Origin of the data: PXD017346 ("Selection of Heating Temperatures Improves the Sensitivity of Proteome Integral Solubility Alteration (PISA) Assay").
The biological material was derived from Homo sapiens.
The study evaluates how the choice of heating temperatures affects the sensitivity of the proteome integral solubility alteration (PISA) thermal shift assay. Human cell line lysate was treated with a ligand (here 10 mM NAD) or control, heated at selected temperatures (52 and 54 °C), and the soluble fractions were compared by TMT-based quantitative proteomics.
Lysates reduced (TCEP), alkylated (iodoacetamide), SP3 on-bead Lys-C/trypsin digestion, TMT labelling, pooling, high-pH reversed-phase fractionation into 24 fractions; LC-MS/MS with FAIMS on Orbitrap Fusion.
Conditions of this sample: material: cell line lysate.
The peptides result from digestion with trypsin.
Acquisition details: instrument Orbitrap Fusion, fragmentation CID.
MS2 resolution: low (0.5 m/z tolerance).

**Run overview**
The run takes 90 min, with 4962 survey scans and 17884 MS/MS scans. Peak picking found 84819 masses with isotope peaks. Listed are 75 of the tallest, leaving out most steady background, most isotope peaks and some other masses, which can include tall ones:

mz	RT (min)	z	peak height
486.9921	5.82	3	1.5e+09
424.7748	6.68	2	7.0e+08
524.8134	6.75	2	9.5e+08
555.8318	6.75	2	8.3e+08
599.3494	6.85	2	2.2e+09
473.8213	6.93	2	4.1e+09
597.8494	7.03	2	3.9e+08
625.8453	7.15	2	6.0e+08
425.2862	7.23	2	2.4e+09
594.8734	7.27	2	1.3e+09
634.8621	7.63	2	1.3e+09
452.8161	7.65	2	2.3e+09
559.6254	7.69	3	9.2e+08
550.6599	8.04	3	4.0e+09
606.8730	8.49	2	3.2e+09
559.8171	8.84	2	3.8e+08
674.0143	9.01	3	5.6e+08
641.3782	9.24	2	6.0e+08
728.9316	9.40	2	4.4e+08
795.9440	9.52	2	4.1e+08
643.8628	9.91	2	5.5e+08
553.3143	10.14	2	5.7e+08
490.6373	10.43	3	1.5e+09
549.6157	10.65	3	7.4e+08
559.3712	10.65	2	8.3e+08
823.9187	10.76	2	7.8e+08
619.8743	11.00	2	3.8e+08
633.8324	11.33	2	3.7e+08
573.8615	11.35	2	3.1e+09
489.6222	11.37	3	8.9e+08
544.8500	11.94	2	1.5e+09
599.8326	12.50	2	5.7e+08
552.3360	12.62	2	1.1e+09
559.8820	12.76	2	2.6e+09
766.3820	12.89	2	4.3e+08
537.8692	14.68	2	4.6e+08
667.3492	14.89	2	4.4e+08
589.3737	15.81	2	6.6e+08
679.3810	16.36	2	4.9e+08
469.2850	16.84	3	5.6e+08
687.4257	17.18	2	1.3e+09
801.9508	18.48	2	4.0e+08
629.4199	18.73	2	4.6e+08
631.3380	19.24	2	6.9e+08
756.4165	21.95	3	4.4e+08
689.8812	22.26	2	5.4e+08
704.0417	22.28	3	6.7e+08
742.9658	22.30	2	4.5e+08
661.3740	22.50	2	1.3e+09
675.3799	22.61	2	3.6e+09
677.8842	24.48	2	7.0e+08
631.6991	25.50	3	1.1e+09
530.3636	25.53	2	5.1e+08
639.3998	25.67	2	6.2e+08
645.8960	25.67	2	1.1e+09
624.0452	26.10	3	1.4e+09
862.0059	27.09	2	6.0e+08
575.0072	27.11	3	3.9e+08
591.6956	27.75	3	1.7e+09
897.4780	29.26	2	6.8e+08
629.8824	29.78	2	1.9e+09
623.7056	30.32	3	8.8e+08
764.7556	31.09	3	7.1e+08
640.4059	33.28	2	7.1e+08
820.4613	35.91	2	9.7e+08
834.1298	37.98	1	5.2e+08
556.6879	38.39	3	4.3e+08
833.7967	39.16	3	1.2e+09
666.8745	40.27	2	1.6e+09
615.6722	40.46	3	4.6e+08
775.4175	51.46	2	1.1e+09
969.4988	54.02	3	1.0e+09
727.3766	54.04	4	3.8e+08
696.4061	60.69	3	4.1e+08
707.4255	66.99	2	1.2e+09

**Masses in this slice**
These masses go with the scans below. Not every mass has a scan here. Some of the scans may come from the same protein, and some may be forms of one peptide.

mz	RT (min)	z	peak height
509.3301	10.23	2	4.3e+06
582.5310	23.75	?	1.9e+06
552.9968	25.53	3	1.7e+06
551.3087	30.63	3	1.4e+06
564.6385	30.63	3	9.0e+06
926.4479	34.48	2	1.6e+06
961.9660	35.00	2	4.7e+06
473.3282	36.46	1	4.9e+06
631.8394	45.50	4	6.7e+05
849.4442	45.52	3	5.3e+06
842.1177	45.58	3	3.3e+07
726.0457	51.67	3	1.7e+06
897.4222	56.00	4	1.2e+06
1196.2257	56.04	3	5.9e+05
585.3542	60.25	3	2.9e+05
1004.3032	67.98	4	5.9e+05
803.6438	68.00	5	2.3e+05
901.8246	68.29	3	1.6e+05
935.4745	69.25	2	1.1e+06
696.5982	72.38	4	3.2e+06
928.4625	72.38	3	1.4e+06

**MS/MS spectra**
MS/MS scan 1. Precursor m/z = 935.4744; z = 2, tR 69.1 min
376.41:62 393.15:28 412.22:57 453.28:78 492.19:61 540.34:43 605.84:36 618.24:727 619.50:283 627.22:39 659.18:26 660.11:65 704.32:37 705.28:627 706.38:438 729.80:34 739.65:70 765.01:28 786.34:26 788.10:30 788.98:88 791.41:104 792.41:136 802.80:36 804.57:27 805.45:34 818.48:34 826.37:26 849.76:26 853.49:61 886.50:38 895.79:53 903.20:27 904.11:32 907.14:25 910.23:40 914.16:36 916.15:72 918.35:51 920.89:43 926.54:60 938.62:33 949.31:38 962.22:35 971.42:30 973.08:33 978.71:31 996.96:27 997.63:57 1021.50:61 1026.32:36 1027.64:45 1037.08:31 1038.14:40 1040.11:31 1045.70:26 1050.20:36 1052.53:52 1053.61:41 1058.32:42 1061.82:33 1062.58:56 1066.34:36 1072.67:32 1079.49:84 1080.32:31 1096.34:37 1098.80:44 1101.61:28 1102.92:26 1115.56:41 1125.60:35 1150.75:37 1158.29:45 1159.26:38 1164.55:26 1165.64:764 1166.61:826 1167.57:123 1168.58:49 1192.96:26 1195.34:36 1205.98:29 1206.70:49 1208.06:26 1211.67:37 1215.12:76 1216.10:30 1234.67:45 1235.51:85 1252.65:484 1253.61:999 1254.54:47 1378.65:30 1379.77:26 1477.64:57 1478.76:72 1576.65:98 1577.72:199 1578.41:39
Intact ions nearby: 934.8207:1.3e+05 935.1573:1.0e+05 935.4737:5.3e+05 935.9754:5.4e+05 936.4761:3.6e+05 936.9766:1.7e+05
Leading candidate: [+229.1629]-FDPAMFNISPGAVQF, 99%
From: NudC domain-containing protein 3 (NUDCD3, Q8IVD9)
Assigned peaks: 393.15 y3 | 492.19 b2 | 618.24 y6 | 705.28 y7 | 791.41 b5 | 818.48 y8 | 1052.53 b7 | 1053.61 b7 M+1 | 1079.49 y10 | 1080.32 y10 M+1 | 1165.64 b8 | 1235.51 b9-NH3 | 1252.65 b9 | 1477.64 b12 | 1576.65 b13

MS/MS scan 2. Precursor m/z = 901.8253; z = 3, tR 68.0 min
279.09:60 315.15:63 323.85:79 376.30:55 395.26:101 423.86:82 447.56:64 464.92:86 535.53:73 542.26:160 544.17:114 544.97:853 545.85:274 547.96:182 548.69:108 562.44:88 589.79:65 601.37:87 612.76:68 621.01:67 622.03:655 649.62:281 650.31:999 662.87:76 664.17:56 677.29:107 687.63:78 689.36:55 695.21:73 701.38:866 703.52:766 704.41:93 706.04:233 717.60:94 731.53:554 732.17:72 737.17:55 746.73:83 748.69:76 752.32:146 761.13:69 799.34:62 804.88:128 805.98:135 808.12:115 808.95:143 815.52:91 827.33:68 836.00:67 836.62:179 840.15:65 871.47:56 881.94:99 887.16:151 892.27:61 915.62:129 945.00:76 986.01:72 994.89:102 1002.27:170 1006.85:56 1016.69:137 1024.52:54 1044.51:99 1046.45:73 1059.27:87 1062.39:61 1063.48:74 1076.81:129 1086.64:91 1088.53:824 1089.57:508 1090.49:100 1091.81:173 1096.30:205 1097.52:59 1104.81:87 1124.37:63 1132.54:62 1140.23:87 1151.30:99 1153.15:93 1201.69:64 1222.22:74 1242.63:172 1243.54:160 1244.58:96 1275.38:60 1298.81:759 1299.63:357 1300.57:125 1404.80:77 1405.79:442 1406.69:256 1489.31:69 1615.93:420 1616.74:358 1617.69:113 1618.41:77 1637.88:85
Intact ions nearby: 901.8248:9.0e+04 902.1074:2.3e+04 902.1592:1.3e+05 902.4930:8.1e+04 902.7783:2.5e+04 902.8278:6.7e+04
Leading candidate: [+229.1629]-GVTTLPPEAFYPIPWQDWK[+229.1629], 99%
From: Lactosylceramide 4-alpha-galactosyltransferase (A4GALT, Q9NPC4)
Assigned peaks: 376.30 y1 | 544.97 y6^2 | 548.69 b9^2 | 562.44 y2 | 601.37 y7^2 | 622.03 b10^2 | 650.31 y8^2 | 677.29 y3 | 701.38 b5 | 703.52 b11^2 | 731.53 y9^2 | 752.32 b12^2 | 804.88 y10^2 | 808.95 b13^2 | 1002.27 y14^2 | 1024.52 b8 | 1088.53 y6 | 1089.57 y6 M+1 | 1201.69 y7 | 1242.63 b10 | 1243.54 b10 M+1 | 1298.81 y8 | 1299.63 y8 M+1 | 1405.79 b11 | 1406.69 b11 M+1 | 1615.93 b13 | 1616.74 b13 M+1

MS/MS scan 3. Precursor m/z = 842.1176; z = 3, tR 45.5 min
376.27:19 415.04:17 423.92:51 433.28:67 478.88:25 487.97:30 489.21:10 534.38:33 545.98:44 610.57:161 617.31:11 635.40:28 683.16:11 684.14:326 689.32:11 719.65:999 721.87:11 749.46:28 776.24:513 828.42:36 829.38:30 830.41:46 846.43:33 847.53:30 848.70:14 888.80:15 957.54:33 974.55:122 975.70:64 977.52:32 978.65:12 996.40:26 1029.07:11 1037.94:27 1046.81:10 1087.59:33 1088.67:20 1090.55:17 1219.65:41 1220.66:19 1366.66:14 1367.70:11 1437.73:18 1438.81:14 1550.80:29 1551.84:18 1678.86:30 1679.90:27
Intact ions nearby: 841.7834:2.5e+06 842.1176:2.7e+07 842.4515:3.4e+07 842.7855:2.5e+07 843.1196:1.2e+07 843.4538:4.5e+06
Leading candidate: [+229.1629]-VTTMDAELEFAIQPNTTGK[+229.1629], 99%
From: Ezrin (EZR, P15311) (or a close relative)
Assigned peaks: 376.27 y1 | 423.92 y6^2 | 433.28 y2 | 487.97 y7^2 | 534.38 y3 | 545.98 b8^2 | 610.57 b9^2 | 635.40 y4 | 684.14 b10^2 | 719.65 b11^2 | 749.46 y5 | 776.24 b12^2 | 828.42 y6-H2O | 846.43 y6 | 957.54 y7-NH3 | 974.55 y7 | 975.70 y7 M+1 | 977.52 b7 | 978.65 b7 M+1 | 1087.59 y8 | 1088.67 y8 M+1 | 1090.55 b8 | 1219.65 b9 | 1220.66 b9 M+1 | 1366.66 b10 | 1367.70 b10 M+1 | 1437.73 b11 | 1438.81 b11 M+1 | 1550.80 b12 | 1551.84 b12 M+1 | 1678.86 b13 | 1679.90 b13 M+1

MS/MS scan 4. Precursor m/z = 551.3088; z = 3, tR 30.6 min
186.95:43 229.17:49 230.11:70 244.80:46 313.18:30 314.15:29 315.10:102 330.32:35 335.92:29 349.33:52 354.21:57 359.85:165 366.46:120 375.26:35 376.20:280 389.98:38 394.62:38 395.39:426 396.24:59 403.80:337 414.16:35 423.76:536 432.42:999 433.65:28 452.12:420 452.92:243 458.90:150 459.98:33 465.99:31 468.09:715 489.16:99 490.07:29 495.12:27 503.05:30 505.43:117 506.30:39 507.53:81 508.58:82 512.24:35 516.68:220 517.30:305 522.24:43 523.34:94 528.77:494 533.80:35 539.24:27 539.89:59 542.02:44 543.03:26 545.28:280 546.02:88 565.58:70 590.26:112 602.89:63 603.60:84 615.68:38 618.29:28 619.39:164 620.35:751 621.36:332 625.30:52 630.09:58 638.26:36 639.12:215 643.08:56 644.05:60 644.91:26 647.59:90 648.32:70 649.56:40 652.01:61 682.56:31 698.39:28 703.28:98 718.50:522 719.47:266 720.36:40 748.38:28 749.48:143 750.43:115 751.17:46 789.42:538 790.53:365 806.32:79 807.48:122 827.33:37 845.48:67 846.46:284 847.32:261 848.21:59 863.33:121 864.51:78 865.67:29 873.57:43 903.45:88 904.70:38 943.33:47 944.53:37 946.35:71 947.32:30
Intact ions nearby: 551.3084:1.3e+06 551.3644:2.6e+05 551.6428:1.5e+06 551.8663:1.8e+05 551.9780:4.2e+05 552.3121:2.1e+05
Leading candidate: [+229.1629]-EFLVAGGED[-18.0106]FK[+229.1629], 80%; alternatively [+229.1629]-EFLVAGGE[-18.0106]DFK[+229.1629], 5%
From: Serine-threonine kinase receptor-associated protein (STRAP, Q9Y3F4)
Assigned peaks, taking the likeliest candidate: 359.85 b4^2 | 376.20 y1 | 395.39 b5^2 | 403.80 y5^2 | 423.76 b6^2 | 432.42 y6^2 | 452.12 b7^2 | 458.90 y7-H2O^2 | 468.09 y7^2 | 516.68 b8^2 | 523.34 y2 | 545.28 precursor-H2O^3 | 619.39 b3 | 620.35 y3 | 621.36 y3 M+1 | 639.12 b10^2 or y10-NH3^2 | 647.59 y10^2 | 718.50 b4 | 719.47 b4 M+1 | 749.48 y4 | 789.42 b5 | 806.32 y5 | 846.46 b6 | 863.33 y6 | 864.51 y6 M+1 | 903.45 b7

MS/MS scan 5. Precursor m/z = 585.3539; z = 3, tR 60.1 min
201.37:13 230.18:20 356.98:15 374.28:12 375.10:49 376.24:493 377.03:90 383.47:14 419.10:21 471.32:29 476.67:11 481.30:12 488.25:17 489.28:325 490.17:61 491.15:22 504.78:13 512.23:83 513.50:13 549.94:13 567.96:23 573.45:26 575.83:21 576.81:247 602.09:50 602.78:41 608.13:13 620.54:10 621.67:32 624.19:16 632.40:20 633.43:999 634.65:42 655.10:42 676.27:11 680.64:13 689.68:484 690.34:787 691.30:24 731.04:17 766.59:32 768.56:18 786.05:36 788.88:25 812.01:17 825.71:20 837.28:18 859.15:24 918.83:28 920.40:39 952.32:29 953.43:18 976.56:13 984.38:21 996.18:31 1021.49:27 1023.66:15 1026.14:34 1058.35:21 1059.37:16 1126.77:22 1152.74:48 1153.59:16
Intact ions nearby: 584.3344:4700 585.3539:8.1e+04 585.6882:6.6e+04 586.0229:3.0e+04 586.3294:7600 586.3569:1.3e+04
Leading candidate: [+229.1629]-IIYFADAELLK[+229.1629], 99%
From: E3 ubiquitin-protein ligase TRIP12 (TRIP12, Q14669)
Assigned peaks: 376.24 y1 | 471.32 y2-H2O | 489.28 y2 | 490.17 y2 M+1 | 512.23 b7^2 | 576.81 b8^2 | 633.43 b9^2 | 690.34 b10^2 | 766.59 b4 | 952.32 b6 | 953.43 b6 M+1 | 1152.74 b8 | 1153.59 b8 M+1

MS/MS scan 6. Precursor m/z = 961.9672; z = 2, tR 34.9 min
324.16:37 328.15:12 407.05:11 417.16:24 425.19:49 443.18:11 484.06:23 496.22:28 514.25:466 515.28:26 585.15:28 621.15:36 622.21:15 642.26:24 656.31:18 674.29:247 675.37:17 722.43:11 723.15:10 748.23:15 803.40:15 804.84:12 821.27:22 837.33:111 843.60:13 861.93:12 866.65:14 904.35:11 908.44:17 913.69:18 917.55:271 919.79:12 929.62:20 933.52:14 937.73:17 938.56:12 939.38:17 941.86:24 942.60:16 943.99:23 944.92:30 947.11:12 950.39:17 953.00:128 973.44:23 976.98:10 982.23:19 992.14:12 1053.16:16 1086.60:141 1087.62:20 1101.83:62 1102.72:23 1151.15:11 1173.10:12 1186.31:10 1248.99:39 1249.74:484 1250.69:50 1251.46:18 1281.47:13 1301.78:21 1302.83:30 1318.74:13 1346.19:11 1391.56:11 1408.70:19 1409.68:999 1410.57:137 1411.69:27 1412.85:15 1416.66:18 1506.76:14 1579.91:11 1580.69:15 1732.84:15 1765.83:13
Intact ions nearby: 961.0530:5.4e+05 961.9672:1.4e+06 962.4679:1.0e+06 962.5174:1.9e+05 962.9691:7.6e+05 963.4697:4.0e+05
Leading candidate: [+229.1629]-EGILSDEIYC[+57.0215]PPETA, 99%
From: Ezrin (EZR, P15311)
Assigned peaks: 417.16 y4 | 496.22 y5-H2O | 514.25 y5 | 515.28 y5 M+1 | 642.26 b4 | 674.29 y6 | 675.37 y6 M+1 | 837.33 y7 | 953.00 precursor-H2O^2 | 973.44 b7 | 1086.60 b8 | 1087.62 b8 M+1 | 1249.74 b9 | 1250.69 b9 M+1 | 1409.68 b10 | 1410.57 b10 M+1 | 1506.76 b11 | 1732.84 b13

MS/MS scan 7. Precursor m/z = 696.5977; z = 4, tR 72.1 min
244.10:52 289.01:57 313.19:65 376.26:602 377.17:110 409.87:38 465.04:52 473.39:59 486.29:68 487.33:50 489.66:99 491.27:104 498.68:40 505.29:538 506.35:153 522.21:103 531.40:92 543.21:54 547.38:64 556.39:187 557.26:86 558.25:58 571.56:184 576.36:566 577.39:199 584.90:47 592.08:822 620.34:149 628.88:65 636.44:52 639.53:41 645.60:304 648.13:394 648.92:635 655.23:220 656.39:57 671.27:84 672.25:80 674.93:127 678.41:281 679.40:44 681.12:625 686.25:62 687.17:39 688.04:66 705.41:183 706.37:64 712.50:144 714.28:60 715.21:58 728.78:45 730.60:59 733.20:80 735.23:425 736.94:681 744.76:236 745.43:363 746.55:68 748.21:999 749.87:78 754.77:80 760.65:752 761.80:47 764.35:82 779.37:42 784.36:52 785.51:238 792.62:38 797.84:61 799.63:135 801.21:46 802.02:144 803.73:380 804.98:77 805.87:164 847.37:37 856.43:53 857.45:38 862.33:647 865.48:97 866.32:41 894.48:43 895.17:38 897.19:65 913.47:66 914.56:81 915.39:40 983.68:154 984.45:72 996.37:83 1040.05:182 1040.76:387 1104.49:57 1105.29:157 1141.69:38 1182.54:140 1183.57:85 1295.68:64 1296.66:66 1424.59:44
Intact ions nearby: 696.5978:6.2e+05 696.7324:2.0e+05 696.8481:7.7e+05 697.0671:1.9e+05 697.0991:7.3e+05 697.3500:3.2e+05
Leading candidate: [+229.1629]-EFEETMDALQADIDQLEAEK[+229.1629], 99%
From: Dynactin subunit 1 (DCTN1, Q14203)
Assigned peaks: 376.26 y1 | 377.17 y1 M+1 | 505.29 y2 | 531.40 y7^2 | 556.39 b7^2 | 576.36 y3 | 577.39 y3 M+1 | 645.60 y9^2 | 681.12 y10^2 | 705.41 y4 | 706.37 y4 M+1 | 712.50 b10^2 | 744.76 y11^2 | 748.21 b11^2 | 764.35 b4 | 805.87 b12^2 | 847.37 b5-H2O | 862.33 b13^2 | 865.48 b5 | 866.32 b5 M+1 | 894.48 y14^2 | 983.68 b15^2 | 996.37 b6 | 1040.05 b16^2 | 1104.49 b17^2 | 1182.54 b8 | 1183.57 b8 M+1 | 1295.68 b9

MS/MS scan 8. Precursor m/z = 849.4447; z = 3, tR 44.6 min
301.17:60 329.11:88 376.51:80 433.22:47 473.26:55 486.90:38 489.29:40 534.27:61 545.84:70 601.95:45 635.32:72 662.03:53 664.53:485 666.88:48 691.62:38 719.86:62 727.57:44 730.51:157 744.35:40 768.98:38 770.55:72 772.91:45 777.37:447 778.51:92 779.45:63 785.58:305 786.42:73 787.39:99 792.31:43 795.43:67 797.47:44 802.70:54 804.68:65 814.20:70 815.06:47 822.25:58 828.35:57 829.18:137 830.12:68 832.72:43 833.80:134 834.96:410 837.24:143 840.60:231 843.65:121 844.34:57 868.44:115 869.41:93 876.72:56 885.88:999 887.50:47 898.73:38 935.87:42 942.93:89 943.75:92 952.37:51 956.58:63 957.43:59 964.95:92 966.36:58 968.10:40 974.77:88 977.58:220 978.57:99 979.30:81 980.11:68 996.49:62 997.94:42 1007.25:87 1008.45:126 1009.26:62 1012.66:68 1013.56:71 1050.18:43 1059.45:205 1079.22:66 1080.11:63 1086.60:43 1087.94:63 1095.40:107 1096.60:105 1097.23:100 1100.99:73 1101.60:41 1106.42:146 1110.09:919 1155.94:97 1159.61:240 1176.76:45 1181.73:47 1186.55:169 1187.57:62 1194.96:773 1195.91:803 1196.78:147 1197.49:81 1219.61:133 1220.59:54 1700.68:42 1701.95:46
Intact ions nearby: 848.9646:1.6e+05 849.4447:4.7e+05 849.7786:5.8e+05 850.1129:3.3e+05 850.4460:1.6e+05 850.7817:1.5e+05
Leading candidate: unknown

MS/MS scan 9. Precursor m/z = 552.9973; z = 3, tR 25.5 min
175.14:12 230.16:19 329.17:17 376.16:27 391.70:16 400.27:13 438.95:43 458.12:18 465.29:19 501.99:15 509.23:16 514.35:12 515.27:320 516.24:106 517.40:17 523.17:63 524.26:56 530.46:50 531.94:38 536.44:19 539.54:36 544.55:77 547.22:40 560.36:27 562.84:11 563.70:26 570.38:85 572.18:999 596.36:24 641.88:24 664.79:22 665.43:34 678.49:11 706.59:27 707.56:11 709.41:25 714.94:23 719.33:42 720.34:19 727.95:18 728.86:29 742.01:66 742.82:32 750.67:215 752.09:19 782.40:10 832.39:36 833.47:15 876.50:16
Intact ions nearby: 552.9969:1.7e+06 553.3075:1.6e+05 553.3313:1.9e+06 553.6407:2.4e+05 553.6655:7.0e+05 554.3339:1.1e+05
Leading candidate: [+229.1629]-VADFGLVRPLGGAR, 99%
From: Non-receptor tyrosine-protein kinase TNK1 (TNK1, Q13470)
Assigned peaks: 515.27 b3 | 516.24 b3 M+1 | 544.55 b8^2 | 547.22 precursor-H2O^3 | 570.38 y6 | 572.18 y11^2 | 664.79 y13^2 | 706.59 b12^2 | 709.41 y7-NH3 | 719.33 b5 | 720.34 b5 M+1 | 742.01 b13^2 | 832.39 b6 | 833.47 b6 M+1

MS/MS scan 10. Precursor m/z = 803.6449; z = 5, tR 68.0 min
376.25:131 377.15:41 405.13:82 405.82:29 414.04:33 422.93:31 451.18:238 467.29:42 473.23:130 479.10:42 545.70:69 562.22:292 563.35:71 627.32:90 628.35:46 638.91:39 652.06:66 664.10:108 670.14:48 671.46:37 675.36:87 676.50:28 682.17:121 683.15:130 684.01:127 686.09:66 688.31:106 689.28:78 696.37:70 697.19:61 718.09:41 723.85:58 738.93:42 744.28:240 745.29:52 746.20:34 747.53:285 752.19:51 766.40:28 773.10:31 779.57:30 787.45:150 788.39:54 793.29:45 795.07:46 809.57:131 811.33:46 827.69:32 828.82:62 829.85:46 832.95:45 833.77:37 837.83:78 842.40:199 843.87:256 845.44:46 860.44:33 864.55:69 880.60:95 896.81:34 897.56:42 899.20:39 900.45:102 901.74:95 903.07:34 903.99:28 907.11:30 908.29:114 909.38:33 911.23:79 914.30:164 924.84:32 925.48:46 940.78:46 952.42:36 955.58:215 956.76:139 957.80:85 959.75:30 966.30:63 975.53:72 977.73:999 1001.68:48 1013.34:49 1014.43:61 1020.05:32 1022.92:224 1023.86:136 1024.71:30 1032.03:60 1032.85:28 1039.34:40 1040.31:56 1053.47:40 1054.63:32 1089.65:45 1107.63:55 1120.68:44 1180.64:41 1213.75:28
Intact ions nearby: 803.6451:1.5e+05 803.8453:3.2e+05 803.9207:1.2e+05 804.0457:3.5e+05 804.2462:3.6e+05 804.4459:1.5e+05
Leading candidate: [+229.1629]-QGLVSLQPNQASGPLQTLPQAAVC[+57.0215]PTDLPQLWK[+229.1629], 90%
From: Forkhead box protein P4 (FOXP4, Q8IVH2)
Assigned peaks: 376.25 y1 | 377.15 y1 M+1 | 562.22 y2 | 563.35 y2 M+1 | 627.32 b4 | 628.35 b4 M+1 | 664.10 y9^2 | 675.36 y3 | 676.50 y3 M+1 | 809.57 b6-H2O | 900.45 y5 | 955.58 b7 | 956.76 b7 M+1

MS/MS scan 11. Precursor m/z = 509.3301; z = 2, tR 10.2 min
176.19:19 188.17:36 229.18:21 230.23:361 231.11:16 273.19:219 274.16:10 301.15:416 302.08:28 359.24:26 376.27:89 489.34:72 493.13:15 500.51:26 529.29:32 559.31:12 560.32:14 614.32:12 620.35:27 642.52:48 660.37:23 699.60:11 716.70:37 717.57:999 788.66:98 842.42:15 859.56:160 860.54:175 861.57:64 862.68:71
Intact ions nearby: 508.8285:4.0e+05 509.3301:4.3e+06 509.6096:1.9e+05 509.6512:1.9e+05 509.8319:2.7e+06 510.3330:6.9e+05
Leading candidate: no peptide assigned

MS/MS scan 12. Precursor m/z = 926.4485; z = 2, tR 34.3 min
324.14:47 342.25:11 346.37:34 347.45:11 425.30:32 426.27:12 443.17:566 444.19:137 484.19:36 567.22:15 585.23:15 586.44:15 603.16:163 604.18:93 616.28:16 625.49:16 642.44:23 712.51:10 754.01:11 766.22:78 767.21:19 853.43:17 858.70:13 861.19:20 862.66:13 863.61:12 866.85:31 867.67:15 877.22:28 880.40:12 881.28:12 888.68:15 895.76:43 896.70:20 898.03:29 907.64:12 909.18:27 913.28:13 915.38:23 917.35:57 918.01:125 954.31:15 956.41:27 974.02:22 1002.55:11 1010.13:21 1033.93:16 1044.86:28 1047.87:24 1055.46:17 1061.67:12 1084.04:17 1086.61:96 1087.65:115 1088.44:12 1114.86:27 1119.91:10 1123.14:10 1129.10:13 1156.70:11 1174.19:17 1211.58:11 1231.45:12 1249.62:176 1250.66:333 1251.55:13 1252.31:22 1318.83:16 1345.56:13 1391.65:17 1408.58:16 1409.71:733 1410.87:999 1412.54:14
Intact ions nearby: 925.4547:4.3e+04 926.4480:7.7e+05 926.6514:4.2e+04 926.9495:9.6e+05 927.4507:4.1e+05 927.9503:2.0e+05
Compared with scan 6, this peptide measures about 71.04 Da lighter. Recurring here: scan 6's b4, b8, b9 and b10. Shifted by that mass: scan 6's y4 to 346.37 (y3 here), y5 to 443.17 (y4 here), y6 to 603.16 (y5 here), y7 to 766.22 (y6 here).
Leading candidate: [+229.1629]-EGILSDEIYC[+57.0215]PPET, 90%
From: Ezrin (EZR, P15311)
Assigned peaks: 346.37 y3 | 425.30 y4-H2O | 426.27 y4-H2O M+1 | 443.17 y4 | 444.19 y4 M+1 | 603.16 y5 | 642.44 b4 | 766.22 y6 | 767.21 y6 M+1 | 917.35 precursor-H2O^2 | 956.41 b7-NH3 | 1086.61 b8 | 1249.62 b9 | 1409.71 b10

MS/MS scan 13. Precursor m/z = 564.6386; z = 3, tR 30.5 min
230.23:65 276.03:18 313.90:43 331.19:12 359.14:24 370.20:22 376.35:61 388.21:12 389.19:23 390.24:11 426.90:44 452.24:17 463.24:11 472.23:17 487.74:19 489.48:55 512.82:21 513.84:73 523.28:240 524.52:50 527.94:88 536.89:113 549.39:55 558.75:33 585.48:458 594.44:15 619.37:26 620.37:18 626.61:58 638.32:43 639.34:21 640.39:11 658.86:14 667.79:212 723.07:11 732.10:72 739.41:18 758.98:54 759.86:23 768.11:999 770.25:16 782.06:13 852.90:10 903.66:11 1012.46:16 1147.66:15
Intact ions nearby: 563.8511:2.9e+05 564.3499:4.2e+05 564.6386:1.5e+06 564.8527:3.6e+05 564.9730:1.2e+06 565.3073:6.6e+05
Leading candidate: [+229.1629]-EFLVAGGEDFK[+229.1629] with a sodium ion in place of a proton (+21.982 Da); the site is not settled, 90%
From: Serine-threonine kinase receptor-associated protein (STRAP, Q9Y3F4)
Assigned peaks: 359.14 b1 | 376.35 y1 | 523.28 y2 | 527.94 b8^2 | 536.89 y8^2 | 558.75 precursor-H2O^3 | 585.48 b9^2 | 619.37 b3 | 638.32 y3 | 639.34 y3 M+1 | 667.79 y10^2

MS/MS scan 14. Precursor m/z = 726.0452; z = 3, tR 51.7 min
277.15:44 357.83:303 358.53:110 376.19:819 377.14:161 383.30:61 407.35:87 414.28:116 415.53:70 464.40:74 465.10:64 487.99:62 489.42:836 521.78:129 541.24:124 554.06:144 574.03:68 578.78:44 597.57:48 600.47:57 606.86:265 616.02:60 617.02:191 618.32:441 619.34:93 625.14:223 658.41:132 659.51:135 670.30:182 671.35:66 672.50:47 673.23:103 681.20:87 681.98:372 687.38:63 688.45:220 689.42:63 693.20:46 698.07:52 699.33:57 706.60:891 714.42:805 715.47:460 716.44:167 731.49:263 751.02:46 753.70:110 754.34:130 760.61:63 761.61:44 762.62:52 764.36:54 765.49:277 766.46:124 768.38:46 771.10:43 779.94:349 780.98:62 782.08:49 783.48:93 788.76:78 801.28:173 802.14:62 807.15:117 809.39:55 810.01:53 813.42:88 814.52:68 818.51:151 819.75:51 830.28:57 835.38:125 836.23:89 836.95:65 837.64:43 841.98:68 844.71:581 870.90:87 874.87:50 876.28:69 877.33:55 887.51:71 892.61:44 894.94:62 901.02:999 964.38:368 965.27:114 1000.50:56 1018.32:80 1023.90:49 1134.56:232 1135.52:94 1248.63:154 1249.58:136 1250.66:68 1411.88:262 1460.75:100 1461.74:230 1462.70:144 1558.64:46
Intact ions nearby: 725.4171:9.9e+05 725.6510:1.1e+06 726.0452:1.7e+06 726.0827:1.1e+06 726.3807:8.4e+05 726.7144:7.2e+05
Leading candidate: IAQDLEMYGINYFEIK[+229.1629], 99%
From: Ezrin (EZR, P15311)
Assigned peaks: 376.19 y1 | 377.14 y1 M+1 | 383.30 y4^2 | 489.42 y2 | 521.78 y6^2 | 541.24 b5 | 606.86 y8^2 | 618.32 y3 | 619.34 y3 M+1 | 625.14 b11^2 | 670.30 b6 | 671.35 b6 M+1 | 688.45 y9^2 | 706.60 b12^2 | 754.34 y10^2 | 765.49 y4 | 766.46 y4 M+1 | 779.94 b13^2 | 801.28 b7 | 802.14 b7 M+1 | 809.39 y11-H2O^2 | 818.51 y11^2 | 835.38 b14-H2O^2 | 844.71 b14^2 | 874.87 y12^2 | 901.02 b15^2 | 964.38 b8 | 965.27 b8 M+1 | 1134.56 b10 | 1135.52 b10 M+1 | 1248.63 b11 | 1249.58 b11 M+1 | 1558.64 b13

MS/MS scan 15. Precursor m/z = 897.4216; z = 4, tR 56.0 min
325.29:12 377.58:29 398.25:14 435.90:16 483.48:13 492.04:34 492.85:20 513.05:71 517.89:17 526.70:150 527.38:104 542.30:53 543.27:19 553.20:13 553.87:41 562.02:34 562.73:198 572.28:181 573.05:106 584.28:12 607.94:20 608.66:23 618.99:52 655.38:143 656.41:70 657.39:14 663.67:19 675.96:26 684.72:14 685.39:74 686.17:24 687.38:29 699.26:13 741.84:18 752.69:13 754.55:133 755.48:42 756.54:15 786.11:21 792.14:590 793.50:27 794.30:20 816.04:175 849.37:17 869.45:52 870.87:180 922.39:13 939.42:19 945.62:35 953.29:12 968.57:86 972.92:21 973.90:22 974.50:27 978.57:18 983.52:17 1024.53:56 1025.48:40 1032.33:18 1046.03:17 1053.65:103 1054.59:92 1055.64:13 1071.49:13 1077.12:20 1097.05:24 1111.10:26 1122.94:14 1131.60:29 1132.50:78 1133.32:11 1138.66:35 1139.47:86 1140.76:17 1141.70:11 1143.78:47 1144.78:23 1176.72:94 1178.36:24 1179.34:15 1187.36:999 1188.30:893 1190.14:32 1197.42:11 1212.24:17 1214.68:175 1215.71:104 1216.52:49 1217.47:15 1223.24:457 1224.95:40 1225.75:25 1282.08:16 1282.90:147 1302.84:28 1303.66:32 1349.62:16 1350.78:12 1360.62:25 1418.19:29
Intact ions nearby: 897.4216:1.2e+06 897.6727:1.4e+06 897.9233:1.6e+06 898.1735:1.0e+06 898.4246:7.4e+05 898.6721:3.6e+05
Leading candidate: [+229.1629]-ALGALVDNC[+57.0215]APGLC[+57.0215]PDWEAWDPNQPVENAR plus a sodium ion in place of a proton (+21.982 Da), site not determined, 90%
From: Filamin-C (FLNC, Q14315)
Assigned peaks: 542.30 b4 | 543.27 b4 M+1 | 572.28 b9^2 | 655.38 b5 | 656.41 b5 M+1 | 685.39 y6 | 754.55 b6 | 755.48 b6 M+1 | 869.45 b7 | 1024.53 y9 | 1025.48 y9 M+1 | 1053.65 y17^2 | 1131.60 b19^2 | 1138.66 y19^2 | 1139.47 y10 | 1187.36 y20^2 | 1214.68 b10 | 1215.71 b10 M+1

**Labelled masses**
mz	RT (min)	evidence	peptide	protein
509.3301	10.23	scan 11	unlabelled	-
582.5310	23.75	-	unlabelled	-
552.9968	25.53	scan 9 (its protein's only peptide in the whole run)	[+229.1629]-VADFGLVRPLGGAR	TNK1 (rests on one peptide)
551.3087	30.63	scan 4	[+229.1629]-EFLVAGGED[-18.0106]FK[+229.1629] (site uncertain)	STRAP
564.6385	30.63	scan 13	[+229.1629]-EFLVAGGEDFK[+229.1629] and a sodium ion in place of a proton (+21.982 Da), position not fixed by the fragments	STRAP
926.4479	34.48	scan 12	[+229.1629]-EGILSDEIYC[+57.0215]PPET	EZR
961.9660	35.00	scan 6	[+229.1629]-EGILSDEIYC[+57.0215]PPETA	EZR
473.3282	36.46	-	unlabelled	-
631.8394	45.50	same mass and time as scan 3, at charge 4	[+229.1629]-VTTMDAELEFAIQPNTTGK[+229.1629]	EZR (or a close relative)
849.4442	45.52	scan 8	unlabelled	-
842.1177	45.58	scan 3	[+229.1629]-VTTMDAELEFAIQPNTTGK[+229.1629]	EZR (or a close relative)
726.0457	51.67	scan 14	IAQDLEMYGINYFEIK[+229.1629]	EZR
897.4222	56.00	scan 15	[+229.1629]-ALGALVDNC[+57.0215]APGLC[+57.0215]PDWEAWDPNQPVENAR plus a sodium ion in place of a proton (+21.982 Da), site not determined	FLNC
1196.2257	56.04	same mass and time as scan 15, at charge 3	[+229.1629]-ALGALVDNC[+57.0215]APGLC[+57.0215]PDWEAWDPNQPVENAR, carrying a sodium ion in place of a proton (+21.982 Da) at an undetermined site	FLNC
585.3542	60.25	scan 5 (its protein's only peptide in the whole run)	[+229.1629]-IIYFADAELLK[+229.1629]	TRIP12 (rests on one peptide)
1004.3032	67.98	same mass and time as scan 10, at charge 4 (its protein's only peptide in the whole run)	[+229.1629]-QGLVSLQPNQASGPLQTLPQAAVC[+57.0215]PTDLPQLWK[+229.1629]	FOXP4 (rests on one peptide)
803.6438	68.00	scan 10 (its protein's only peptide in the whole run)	[+229.1629]-QGLVSLQPNQASGPLQTLPQAAVC[+57.0215]PTDLPQLWK[+229.1629]	FOXP4 (rests on one peptide)
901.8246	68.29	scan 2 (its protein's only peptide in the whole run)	[+229.1629]-GVTTLPPEAFYPIPWQDWK[+229.1629]	A4GALT (rests on one peptide)
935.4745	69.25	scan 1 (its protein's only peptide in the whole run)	[+229.1629]-FDPAMFNISPGAVQF	NUDCD3 (rests on one peptide)
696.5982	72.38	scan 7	[+229.1629]-EFEETMDALQADIDQLEAEK[+229.1629]	DCTN1
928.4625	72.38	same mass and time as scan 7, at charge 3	[+229.1629]-EFEETMDALQADIDQLEAEK[+229.1629]	DCTN1

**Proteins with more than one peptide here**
- Scans 3, 6, 12 and 14: 4 peptides of Ezrin (EZR, P15311). These scans cover residues 9-27, 108-122 and 194-209 of its 586 residues. 1 of the peptides could also come from a close relative.